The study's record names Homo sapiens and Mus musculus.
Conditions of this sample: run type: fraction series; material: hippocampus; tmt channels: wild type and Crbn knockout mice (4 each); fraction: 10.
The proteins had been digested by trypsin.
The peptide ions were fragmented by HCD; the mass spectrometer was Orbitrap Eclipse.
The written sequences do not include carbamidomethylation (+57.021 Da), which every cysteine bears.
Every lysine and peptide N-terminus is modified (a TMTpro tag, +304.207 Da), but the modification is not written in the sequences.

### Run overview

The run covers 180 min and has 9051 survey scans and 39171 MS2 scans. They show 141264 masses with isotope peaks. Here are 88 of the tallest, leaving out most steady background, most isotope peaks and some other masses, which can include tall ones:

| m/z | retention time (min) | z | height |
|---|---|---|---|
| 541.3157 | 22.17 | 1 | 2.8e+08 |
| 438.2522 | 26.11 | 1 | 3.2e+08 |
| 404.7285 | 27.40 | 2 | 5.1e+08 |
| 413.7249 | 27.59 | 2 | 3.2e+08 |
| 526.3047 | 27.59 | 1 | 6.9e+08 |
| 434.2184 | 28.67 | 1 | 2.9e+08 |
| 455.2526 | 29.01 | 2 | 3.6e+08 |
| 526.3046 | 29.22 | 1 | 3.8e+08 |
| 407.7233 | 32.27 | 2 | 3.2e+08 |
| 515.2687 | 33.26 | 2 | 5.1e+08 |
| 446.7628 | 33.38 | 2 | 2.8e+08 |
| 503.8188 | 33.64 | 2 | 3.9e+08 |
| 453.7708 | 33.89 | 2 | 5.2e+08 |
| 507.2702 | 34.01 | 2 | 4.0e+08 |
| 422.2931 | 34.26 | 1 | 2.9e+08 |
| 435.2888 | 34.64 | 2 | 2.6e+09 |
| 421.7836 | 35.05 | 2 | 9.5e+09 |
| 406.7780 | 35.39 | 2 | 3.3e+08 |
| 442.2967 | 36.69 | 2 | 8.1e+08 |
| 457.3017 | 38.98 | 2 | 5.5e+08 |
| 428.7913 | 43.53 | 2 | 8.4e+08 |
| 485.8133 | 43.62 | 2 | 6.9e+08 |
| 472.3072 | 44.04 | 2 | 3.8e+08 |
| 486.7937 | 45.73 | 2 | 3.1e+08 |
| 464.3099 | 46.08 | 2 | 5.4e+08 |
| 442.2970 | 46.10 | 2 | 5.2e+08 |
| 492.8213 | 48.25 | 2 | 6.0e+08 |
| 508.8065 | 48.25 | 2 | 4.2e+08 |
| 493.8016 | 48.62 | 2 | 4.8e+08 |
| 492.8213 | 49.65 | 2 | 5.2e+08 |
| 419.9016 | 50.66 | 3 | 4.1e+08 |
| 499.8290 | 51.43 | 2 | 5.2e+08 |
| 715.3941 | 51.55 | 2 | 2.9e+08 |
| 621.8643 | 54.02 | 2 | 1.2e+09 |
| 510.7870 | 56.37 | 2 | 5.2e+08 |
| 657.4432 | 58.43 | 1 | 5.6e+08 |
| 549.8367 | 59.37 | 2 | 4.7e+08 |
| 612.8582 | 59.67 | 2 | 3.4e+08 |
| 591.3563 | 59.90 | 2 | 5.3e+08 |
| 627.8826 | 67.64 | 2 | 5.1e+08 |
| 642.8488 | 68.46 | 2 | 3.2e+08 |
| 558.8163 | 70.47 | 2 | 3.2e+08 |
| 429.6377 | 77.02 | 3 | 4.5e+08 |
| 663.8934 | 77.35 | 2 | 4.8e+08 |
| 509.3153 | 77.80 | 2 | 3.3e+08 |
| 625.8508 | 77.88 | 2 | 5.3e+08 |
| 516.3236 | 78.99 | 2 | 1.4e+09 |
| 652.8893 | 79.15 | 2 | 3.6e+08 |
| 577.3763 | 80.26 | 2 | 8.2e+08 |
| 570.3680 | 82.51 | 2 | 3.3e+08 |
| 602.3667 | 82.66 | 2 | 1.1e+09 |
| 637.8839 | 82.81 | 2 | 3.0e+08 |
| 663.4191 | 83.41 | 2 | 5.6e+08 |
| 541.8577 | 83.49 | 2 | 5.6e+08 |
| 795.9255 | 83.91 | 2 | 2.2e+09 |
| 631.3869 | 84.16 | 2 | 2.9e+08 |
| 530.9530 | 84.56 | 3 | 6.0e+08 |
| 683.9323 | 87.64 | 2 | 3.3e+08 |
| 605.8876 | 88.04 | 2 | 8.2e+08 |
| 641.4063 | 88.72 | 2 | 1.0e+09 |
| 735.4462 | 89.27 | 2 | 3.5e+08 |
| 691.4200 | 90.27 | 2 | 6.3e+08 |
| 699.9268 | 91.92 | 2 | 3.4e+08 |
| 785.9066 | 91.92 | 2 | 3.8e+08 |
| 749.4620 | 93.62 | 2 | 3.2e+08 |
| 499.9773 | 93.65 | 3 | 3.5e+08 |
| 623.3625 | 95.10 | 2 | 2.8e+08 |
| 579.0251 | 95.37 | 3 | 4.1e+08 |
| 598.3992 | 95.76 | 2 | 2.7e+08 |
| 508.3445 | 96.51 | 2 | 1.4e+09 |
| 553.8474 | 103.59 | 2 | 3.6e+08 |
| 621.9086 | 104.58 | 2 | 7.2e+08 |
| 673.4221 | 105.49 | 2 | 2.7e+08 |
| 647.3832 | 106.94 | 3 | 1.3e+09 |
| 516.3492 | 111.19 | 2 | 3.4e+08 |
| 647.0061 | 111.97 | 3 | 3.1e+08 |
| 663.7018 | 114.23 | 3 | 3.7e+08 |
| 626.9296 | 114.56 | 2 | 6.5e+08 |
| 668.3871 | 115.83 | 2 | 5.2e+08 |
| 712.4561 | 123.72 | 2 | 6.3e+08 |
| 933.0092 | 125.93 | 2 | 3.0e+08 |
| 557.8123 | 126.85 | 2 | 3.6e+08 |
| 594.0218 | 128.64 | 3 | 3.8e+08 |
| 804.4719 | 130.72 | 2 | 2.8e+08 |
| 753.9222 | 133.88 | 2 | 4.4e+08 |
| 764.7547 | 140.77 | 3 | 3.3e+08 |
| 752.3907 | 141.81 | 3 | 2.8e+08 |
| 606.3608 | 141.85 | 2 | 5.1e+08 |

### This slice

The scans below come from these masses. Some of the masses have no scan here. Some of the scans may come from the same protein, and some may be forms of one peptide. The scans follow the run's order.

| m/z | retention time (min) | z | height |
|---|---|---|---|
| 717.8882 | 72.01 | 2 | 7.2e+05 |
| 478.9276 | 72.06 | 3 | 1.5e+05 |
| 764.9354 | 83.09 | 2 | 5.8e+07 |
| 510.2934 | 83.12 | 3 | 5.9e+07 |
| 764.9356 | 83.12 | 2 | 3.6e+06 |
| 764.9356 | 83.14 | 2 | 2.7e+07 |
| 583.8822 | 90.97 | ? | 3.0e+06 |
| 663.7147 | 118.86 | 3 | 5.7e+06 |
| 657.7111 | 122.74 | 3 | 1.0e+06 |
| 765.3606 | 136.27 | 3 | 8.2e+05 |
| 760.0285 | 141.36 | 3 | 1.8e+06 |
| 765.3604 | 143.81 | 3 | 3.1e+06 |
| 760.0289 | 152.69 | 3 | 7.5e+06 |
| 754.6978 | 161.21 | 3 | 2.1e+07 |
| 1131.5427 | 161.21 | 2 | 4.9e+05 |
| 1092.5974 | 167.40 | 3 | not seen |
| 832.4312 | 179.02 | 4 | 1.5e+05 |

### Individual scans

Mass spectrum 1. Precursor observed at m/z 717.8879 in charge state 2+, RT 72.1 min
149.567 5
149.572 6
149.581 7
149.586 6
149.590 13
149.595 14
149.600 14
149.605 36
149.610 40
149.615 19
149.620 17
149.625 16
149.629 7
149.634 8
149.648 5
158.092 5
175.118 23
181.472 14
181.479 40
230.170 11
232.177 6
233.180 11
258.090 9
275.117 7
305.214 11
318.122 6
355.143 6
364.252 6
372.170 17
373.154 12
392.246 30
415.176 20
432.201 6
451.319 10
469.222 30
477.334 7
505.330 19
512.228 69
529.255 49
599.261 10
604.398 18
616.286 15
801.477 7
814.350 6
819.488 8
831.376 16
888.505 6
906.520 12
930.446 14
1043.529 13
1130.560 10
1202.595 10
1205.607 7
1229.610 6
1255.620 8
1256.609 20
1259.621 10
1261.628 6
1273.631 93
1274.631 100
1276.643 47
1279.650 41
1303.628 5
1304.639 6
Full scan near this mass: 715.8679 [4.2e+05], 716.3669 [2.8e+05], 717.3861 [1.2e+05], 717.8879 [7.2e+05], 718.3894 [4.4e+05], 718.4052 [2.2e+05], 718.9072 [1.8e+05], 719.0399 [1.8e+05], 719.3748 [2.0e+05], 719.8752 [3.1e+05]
Assignments: y1 (175.118), y3 (432.201), y4 (529.255), y5 (616.286), y7 (831.376), y8 (930.446), y9 (1043.529), b1 (392.246), b2 (505.330), b3 (604.398), b5 (819.488), b6 (906.520), y1-NH3 (158.092), y2-NH3 (318.122), y3-NH3 (415.176), y4-NH3 (512.228), y5-NH3 (599.261), y7-NH3 (814.350), b5-H2O (801.477), b6-H2O (888.505), a1 (364.252), a2 (477.334), int PPC (355.143), intact tag (305.214)
Suggested sequence: SIVNTSPPCR, probability 0.99

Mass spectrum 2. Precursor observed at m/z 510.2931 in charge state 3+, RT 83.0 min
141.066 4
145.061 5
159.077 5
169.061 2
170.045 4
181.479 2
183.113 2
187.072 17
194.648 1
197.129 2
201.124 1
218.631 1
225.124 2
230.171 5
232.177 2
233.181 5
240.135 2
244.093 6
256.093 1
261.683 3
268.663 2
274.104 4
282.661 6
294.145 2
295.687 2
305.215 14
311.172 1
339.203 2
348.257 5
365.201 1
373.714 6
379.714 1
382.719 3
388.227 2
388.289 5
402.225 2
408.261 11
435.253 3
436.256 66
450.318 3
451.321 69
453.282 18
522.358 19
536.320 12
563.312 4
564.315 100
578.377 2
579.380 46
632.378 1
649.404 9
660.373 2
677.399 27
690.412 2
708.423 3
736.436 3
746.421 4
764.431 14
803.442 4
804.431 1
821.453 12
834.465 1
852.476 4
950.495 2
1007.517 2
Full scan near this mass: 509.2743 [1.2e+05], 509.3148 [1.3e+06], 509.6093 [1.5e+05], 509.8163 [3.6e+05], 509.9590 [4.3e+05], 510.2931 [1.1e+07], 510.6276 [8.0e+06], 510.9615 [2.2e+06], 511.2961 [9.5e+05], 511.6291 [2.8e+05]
Assignments: y1 (451.321), y2 (522.358), y2++ (261.683), y3 (579.380), y4 (708.423), y6 (852.476), b1 (436.256), b2 (564.315), b3 (677.399), b4 (764.431), b5 (821.453), b6 (950.495), b7 (1007.517), y4-H2O (690.412), y6-H2O (834.465), b3-NH3 (660.373), b4-H2O (746.421), b5-H2O (803.442), b5-NH3 (804.431), a1 (408.261), a2 (536.320), a3 (649.404), a4 (736.436), int SG (145.061), int GE-CO (159.077), int GE-H2O (169.061), int LS-H2O (183.113), int GE (187.072), int LS (201.124), int GEG (244.093), int SGE-H2O (256.093), int SGE (274.104), intact tag (305.215)
Suggested sequence: MQLSGEGAK, probability 0.99

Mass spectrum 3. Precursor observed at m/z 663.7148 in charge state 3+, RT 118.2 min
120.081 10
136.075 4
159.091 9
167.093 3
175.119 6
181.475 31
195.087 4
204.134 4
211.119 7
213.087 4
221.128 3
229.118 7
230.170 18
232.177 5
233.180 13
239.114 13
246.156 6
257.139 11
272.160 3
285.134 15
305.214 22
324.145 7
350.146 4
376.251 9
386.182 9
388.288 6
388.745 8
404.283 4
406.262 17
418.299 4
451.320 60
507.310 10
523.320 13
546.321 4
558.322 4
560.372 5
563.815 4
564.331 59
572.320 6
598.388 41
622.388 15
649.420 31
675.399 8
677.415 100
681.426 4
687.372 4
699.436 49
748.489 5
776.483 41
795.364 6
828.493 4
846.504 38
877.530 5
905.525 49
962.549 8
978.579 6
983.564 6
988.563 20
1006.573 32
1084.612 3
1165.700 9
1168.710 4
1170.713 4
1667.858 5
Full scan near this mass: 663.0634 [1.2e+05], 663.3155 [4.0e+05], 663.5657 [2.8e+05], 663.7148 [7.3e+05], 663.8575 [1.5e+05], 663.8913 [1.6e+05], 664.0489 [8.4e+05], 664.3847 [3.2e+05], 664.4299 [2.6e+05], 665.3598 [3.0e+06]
Assignments: y1 (451.320), y2 (598.388), y3 (699.436), y4 (846.504), y5 (983.564), y6 (1084.612), b1 (406.262), b2 (507.310), b3 (564.331), b4 (677.415), b5 (776.483), b6 (905.525), b7 (1006.573), b8++ (572.320), y3-H2O (681.426), y4-H2O (828.493), b3-H2O (546.321), b7-H2O (988.563), b10-H2O++ (687.372), a4 (649.420), a5 (748.489), a6 (877.530), a7 (978.579), int TH-CO (211.119), int VE (229.118), int TH (239.114), int HF-CO (257.139), int TGI (272.160), int HF (285.134), int THF (386.182), imm(F) (120.081), intact tag (305.214)
Suggested sequence: TTGIVETHFTFK, probability 0.99

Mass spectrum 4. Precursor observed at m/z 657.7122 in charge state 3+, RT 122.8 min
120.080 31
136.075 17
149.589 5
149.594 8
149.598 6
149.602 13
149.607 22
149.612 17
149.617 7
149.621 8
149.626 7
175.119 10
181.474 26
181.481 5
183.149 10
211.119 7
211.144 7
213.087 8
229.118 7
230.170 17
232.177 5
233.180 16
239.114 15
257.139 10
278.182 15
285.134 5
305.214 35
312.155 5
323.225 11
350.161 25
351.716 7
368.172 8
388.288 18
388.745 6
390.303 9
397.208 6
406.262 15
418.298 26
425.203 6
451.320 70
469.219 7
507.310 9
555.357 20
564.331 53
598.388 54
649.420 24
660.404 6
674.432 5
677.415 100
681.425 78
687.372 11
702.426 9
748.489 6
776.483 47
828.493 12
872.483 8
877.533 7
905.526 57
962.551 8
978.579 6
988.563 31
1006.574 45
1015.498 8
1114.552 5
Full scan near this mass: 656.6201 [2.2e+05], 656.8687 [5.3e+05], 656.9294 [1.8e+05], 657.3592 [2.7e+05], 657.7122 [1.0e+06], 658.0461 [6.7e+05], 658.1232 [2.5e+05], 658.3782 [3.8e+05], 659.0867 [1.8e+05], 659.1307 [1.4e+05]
Against scan 3, this peptide measures about 18.01 Da lighter. Shared peaks include scan 3's b2, b3, b4, b5, b6, b7, y1 and y2. Shifted by that mass: that scan's y3 to 681.425, y4 to 828.493.
Assignments: y1 (451.320), y2 (598.388), y3 (681.425), y4 (828.493), b1 (406.262), b2 (507.310), b3 (564.331), b4 (677.415), b5 (776.483), b6 (905.526), b7 (1006.574), b10++ (687.372), b7-H2O (988.563), a4 (649.420), a5 (748.489), a6 (877.533), a7 (978.579), int TH-CO (211.119), int VE (229.118), int TH (239.114), int HF-CO (257.139), int HF (285.134), int HFT(-h2o)-H2O (350.161), int HFT(-h2o) (368.172), int THFT(-h2o) (469.219), imm(F) (120.080), intact tag (305.214)
Suggested sequence: TTGIVETHFT(-h2o)FK, probability 0.90

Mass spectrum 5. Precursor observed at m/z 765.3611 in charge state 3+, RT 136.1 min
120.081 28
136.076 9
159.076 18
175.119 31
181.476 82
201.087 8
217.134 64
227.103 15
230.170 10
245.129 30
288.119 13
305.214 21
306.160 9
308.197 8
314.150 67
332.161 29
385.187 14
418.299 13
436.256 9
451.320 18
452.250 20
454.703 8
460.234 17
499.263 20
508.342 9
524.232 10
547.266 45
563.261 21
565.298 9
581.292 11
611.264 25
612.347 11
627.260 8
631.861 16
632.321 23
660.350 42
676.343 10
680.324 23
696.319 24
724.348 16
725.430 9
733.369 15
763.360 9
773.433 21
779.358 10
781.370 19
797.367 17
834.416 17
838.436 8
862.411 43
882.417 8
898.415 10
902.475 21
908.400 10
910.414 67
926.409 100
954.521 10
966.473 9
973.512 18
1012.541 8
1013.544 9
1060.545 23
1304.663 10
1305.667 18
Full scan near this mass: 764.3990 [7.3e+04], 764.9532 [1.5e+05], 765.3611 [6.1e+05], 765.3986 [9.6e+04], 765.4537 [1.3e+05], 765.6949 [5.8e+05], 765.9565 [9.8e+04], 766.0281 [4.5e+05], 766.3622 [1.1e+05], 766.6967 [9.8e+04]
Assignments: y1 (175.119), y2 (306.160), y3++ (227.103), y4 (524.232), y5 (611.264), y6 (724.348), y8 (966.473), b1 (452.250), b2 (581.292), b3 (696.319), b4 (797.367), b5 (926.409), y4-CH4SO (460.234), y5-CH4SO (547.266), y6-CH4SO (660.350), y7-CH4SO (773.433), y8-CH4SO (902.475), y9-CH4SO (973.512), y10-CH4SO (1060.545), y12-CH4SO (1304.663), b3-CH4SO (632.321), b4-CH4SO (733.369), b4-H2O (779.358), b5-CH4SO (862.411), b5-H2O (908.400), a5 (898.415), int SAE (288.119), int PFS-H2O (314.150), int PFS (332.161), imm(F) (120.081), intact tag (305.214)
Suggested sequence: M(ox)EDTEPFSAELLSAM(ox)MR, probability 0.90 or M(ox)EDTEPFSAELLSAMM(ox)R, probability 0.10
The peaks do not settle the modification site.

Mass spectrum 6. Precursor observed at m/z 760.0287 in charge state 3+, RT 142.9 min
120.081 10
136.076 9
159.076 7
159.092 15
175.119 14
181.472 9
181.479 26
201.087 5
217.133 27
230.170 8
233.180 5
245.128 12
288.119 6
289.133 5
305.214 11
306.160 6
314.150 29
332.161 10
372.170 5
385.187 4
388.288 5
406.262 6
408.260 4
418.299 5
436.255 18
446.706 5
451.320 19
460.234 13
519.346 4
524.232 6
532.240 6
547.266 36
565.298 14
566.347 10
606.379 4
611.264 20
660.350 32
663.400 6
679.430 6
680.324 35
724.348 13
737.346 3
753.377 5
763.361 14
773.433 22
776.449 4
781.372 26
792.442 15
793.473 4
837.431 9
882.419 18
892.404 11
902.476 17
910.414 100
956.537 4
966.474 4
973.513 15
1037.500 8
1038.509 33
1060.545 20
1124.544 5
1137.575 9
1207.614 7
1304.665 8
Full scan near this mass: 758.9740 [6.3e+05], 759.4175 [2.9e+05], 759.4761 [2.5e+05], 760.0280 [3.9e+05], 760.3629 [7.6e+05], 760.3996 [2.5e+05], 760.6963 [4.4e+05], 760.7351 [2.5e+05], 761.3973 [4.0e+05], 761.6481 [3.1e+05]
Against scan 5, this peptide measures about 16.00 Da lighter. Recurring here: scan 5's y1, y2, y4, y5, y6 and y8. Moved by the same mass: that scan's b1 to 436.255, b2 to 565.298, b3 to 680.324, b4 to 781.372, b5 to 910.414.
Assignments: y1 (175.119), y2 (306.160), y4 (524.232), y5 (611.264), y6 (724.348), y7 (837.431), y8 (966.474), y10 (1124.544), b1 (436.255), b2 (565.298), b3 (680.324), b4 (781.372), b5 (910.414), y2-NH3 (289.133), y4-CH4SO (460.234), y5-CH4SO (547.266), y6-CH4SO (660.350), y7-CH4SO (773.433), y8-CH4SO (902.476), y9-CH4SO (973.513), y10-CH4SO (1060.545), y11-CH4SO (1207.614), y12-CH4SO (1304.665), b4-H2O (763.361), b5-H2O (892.404), a1 (408.260), a4 (753.377), a5 (882.419), int SAE (288.119), int PFS-H2O (314.150), int PFS (332.161), int PFSAE (532.240), imm(F) (120.081), intact tag (305.214)
Suggested sequence: MEDTEPFSAELLSAM(ox)MR, probability 0.98

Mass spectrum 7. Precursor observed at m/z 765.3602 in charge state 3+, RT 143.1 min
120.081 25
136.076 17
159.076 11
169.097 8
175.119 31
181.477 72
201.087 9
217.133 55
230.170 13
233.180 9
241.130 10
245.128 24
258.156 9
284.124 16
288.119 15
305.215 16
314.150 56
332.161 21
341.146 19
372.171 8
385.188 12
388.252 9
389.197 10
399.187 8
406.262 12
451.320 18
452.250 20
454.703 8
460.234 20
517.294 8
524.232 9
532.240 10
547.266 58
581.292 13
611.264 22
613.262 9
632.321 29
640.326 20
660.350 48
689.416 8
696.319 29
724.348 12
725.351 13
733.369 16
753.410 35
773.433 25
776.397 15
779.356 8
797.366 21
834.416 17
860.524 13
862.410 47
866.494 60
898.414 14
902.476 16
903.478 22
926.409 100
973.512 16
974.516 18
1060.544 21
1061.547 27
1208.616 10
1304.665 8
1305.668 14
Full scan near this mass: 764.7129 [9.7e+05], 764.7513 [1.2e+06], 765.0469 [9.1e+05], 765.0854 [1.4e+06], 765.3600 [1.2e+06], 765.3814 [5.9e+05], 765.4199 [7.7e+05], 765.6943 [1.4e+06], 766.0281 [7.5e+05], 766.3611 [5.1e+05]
Same precursor as scan 5, but 7 min later. A modification may sit on another residue here, which would move the fragments between the two sites. Shared peaks include scan 5's b2, b3, b4, b5, y1, y4, y5 and y6.
Assignments: y1 (175.119), y4 (524.232), y5 (611.264), y6 (724.348), b1 (452.250), b2 (581.292), b3 (696.319), b4 (797.366), b5 (926.409), y2-CH4SO (258.156), y3-CH4SO (389.197), y4-CH4SO (460.234), y5-CH4SO (547.266), y6-CH4SO (660.350), y7-CH4SO (773.433), y8-CH4SO (902.476), y9-CH4SO (973.512), y10-CH4SO (1060.544), y12-CH4SO (1304.665), b2-CH4SO (517.294), b3-CH4SO (632.321), b4-CH4SO (733.369), b4-H2O (779.356), b5-CH4SO (862.410), a5 (898.414), int SAE (288.119), int PFS-H2O (314.150), int PFS (332.161), int PFSAE (532.240), imm(F) (120.081), intact tag (305.215), y9-CH4SO 13C (974.516), y10-CH4SO 13C (1061.547)
Suggested sequence: M(ox)EDTEPFSAELLSAMM(ox)R, probability 0.55 or M(ox)EDTEPFSAELLSAM(ox)MR, probability 0.45
The peaks do not settle the modification site.

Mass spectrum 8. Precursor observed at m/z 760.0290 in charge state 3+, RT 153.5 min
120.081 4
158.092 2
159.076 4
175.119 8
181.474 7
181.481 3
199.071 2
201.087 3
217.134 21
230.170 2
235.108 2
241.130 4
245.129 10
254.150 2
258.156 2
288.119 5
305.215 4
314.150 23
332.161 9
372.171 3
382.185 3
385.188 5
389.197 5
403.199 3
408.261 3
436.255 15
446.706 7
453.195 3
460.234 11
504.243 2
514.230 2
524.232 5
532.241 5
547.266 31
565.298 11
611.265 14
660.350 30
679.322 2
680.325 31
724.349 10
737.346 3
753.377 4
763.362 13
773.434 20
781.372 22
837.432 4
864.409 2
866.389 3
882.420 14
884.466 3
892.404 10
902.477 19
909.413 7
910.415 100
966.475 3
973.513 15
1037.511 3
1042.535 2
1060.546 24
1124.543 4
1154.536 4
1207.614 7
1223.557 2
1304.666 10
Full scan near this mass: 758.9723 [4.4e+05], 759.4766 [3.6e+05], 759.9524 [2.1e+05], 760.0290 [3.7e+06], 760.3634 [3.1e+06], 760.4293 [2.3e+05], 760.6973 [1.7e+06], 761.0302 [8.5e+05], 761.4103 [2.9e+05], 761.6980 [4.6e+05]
The same precursor as scan 6, but 11 min later. A modification may sit on another residue here, which would move the fragments between the two sites. Recurring here: scan 6's b5, y1, y4, y5, y6, y7, y8 and y10.
Assignments: y1 (175.119), y3 (453.195), y4 (524.232), y5 (611.265), y6 (724.349), y7 (837.432), y8 (966.475), y9 (1037.511), y10 (1124.543), b1 (436.255), b2 (565.298), b3 (680.325), b4 (781.372), b5 (910.415), b7 (1154.536), y1-NH3 (158.092), y2-CH4SO (258.156), y3-CH4SO (389.197), y4-CH4SO (460.234), y5-CH4SO (547.266), y6-CH4SO (660.350), y7-CH4SO (773.434), y8-CH4SO (902.477), y9-CH4SO (973.513), y10-CH4SO (1060.546), y11-CH4SO (1207.614), y12-CH4SO (1304.666), b4-H2O (763.362), b5-H2O (892.404), b8-H2O (1223.557), a1 (408.261), a4 (753.377), a5 (882.420), int SA (159.076), int AE (201.087), int PF-CO (217.134), int FS (235.108), int PF (245.129), int SAE (288.119), int PFS-H2O (314.150), int PFS (332.161), int PFSA (403.199), int PFSAE (532.241), imm(F) (120.081), intact tag (305.215)
Suggested sequence: MEDTEPFSAELLSAMM(ox)R, probability 0.55 or MEDTEPFSAELLSAM(ox)MR, probability 0.40
The peaks do not settle the modification site.

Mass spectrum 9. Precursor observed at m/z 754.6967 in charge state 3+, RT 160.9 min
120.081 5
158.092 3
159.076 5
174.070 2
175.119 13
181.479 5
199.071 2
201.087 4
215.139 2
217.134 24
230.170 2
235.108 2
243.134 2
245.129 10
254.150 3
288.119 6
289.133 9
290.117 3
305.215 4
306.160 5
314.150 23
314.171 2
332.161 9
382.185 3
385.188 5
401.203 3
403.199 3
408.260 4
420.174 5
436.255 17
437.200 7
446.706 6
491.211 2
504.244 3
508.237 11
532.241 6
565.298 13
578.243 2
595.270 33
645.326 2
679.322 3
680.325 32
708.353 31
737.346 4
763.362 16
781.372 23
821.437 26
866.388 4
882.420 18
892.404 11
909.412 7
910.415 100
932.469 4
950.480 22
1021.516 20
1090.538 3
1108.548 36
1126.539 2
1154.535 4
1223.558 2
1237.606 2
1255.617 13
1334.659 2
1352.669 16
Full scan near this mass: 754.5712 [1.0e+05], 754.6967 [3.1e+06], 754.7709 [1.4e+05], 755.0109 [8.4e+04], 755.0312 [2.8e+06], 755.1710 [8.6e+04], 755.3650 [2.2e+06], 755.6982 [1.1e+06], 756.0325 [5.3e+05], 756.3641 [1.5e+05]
Relative to scan 6, the neutral mass is about 16.00 Da lighter. The peaks in common include that scan's b1, b2, b3, b4, b5, y1 and y2. Shifted by that mass: scan 6's y4 to 508.237, y5 to 595.270, y6 to 708.353, y7 to 821.437, y8 to 950.480.
Assignments: y1 (175.119), y2 (306.160), y3 (437.200), y4 (508.237), y5 (595.270), y6 (708.353), y7 (821.437), y8 (950.480), y9 (1021.516), y10 (1108.548), y11 (1255.617), y12 (1352.669), b1 (436.255), b2 (565.298), b3 (680.325), b4 (781.372), b5 (910.415), b7 (1154.535), y1-NH3 (158.092), y2-NH3 (289.133), y3-NH3 (420.174), y4-NH3 (491.211), y5-NH3 (578.243), y8-H2O (932.469), y10-H2O (1090.538), y11-H2O (1237.606), y12-H2O (1334.659), b4-H2O (763.362), b5-H2O (892.404), b8-H2O (1223.558), a1 (408.260), a5 (882.420), a7 (1126.539), int SA (159.076), int AE (201.087), int EL-CO (215.139), int PF-CO (217.134), int FS (235.108), int EL (243.134), int PF (245.129), int SAE (288.119), int SAM (290.117), int PFS-H2O (314.150), int AEL (314.171), int PFS (332.161), int SAEL (401.203), int PFSA (403.199), int PFSAE (532.241), int PFSAEL (645.326), imm(F) (120.081), intact tag (305.215)
Suggested sequence: MEDTEPFSAELLSAMMR, probability 0.99

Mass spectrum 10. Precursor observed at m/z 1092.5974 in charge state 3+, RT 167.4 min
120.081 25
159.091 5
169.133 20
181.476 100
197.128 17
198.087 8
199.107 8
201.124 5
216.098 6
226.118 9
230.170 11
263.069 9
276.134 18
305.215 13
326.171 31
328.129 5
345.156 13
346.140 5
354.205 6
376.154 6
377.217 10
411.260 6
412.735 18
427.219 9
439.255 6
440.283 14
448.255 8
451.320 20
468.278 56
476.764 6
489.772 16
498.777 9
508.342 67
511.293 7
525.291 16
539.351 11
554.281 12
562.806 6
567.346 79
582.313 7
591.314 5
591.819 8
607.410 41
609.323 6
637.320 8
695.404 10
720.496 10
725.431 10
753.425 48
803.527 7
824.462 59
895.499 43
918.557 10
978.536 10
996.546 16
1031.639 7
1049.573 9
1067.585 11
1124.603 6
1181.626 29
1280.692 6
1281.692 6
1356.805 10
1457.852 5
Assignments: y1 (451.320), y2 (508.342), y3 (607.410), y4 (720.496), b1 (468.278), b2 (567.346), b3 (753.425), b4 (824.462), b5 (895.499), b6 (996.546), b7 (1067.585), b8 (1124.603), b9 (1181.626), b10 (1280.692), b6-H2O (978.536), b7-H2O (1049.573), a1 (440.283), a2 (539.351), a3 (725.431), int TP (199.107), int SI (201.124), imm(F) (120.081), imm(W) (159.091), intact tag (305.215), b10 13C (1281.692)
Suggested sequence: YVWAATAGGVFQ(deam)SITPIEIDMIVGK, probability 0.75 or YVWAATAGGVFQSITPIEIDMIVGK via the M+1 peak, probability 0.10
A deamidated peptide is hard to tell from a heavier isotope of the unmodified one.

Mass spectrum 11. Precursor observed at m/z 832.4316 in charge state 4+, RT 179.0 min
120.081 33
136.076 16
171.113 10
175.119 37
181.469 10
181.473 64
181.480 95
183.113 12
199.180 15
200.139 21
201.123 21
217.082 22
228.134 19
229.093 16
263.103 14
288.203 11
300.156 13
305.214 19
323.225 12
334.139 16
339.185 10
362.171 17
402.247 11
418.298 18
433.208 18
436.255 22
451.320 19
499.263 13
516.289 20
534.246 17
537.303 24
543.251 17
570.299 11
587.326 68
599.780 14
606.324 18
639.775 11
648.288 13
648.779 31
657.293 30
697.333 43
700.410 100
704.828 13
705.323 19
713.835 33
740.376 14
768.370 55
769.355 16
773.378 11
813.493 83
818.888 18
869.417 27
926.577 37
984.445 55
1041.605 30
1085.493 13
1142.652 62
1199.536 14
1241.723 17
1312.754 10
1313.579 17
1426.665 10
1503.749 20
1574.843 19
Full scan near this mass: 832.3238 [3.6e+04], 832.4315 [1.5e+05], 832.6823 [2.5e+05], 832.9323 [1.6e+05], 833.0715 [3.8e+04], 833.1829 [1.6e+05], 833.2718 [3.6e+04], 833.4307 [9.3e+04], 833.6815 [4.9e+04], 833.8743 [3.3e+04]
Assignments: y1 (175.119), y2 (288.203), y3 (402.247), y4 (516.289), y5 (587.326), y6 (700.410), y7 (813.493), y8 (926.577), y9 (1041.605), y10 (1142.652), y11 (1241.723), y12 (1312.754), y14 (1574.843), b1 (436.255), b2 (537.303), b3 (697.333), b4 (768.370), b5 (869.417), b6 (984.445), b7 (1085.493), b8 (1199.536), b9 (1313.579), b10 (1426.665), y4-NH3 (499.263), y5-NH3 (570.299), a4 (740.376), int AV (171.113), int VT-H2O (183.113), int NI-CO (200.139), int VT (201.123), int TD (217.082), int NI (228.134), int NN (229.093), int FD (263.103), int FDA (334.139), int VFD (362.171), int VFDA (433.208), imm(F) (120.081), intact tag (305.214)
Suggested sequence: MTCATDTNNIQVVFDAVTDIIIANNLR, probability 0.99

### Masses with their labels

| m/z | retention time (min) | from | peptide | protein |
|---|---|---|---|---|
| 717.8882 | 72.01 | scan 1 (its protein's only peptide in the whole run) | SIVNTSPPCR | Rbm33 (rests on one peptide) |
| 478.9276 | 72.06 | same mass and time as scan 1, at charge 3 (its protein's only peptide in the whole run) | SIVNTSPPCR | Rbm33 (rests on one peptide) |
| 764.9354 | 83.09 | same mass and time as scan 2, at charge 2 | MQLSGEGAK | Slc25a11 |
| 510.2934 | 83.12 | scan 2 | MQLSGEGAK | Slc25a11 |
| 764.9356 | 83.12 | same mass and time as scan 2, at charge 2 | MQLSGEGAK | Slc25a11 |
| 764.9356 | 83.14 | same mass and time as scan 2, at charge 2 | MQLSGEGAK | Slc25a11 |
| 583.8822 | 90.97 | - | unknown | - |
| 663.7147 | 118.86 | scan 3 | TTGIVETHFTFK | Gnao1 (or a close relative) |
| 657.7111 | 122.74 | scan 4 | TTGIVETHFT(-h2o)FK | Gnao1 (or a close relative) |
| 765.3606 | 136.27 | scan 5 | M(ox)EDTEPFSAELLSAM(ox)MR (site uncertain) | Gnao1 |
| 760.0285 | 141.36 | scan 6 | MEDTEPFSAELLSAM(ox)MR | Gnao1 |
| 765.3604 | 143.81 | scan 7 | M(ox)EDTEPFSAELLSAMM(ox)R (site uncertain) | Gnao1 |
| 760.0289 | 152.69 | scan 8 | MEDTEPFSAELLSAMM(ox)R (site uncertain) | Gnao1 |
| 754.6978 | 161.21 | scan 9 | MEDTEPFSAELLSAMMR | Gnao1 |
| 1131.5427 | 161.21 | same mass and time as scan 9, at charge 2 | MEDTEPFSAELLSAMMR | Gnao1 |
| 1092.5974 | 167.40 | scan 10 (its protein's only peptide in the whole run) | YVWAATAGGVFQ(deam)SITPIEIDMIVGK (uncertain) | PFN2 (rests on one peptide) |
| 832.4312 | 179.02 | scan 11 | MTCATDTNNIQVVFDAVTDIIIANNLR | Gnao1 |

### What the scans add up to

- Scans 3, 4, 5, 6, 7, 8, 9 and 11: 3 peptides of Guanine nucleotide-binding protein G(o) subunit alpha (Gnao1, P18872). These scans cover residues 114-130, 182-193 and 323-349 of its 354 residues. 1 of the peptides could also come from a close relative.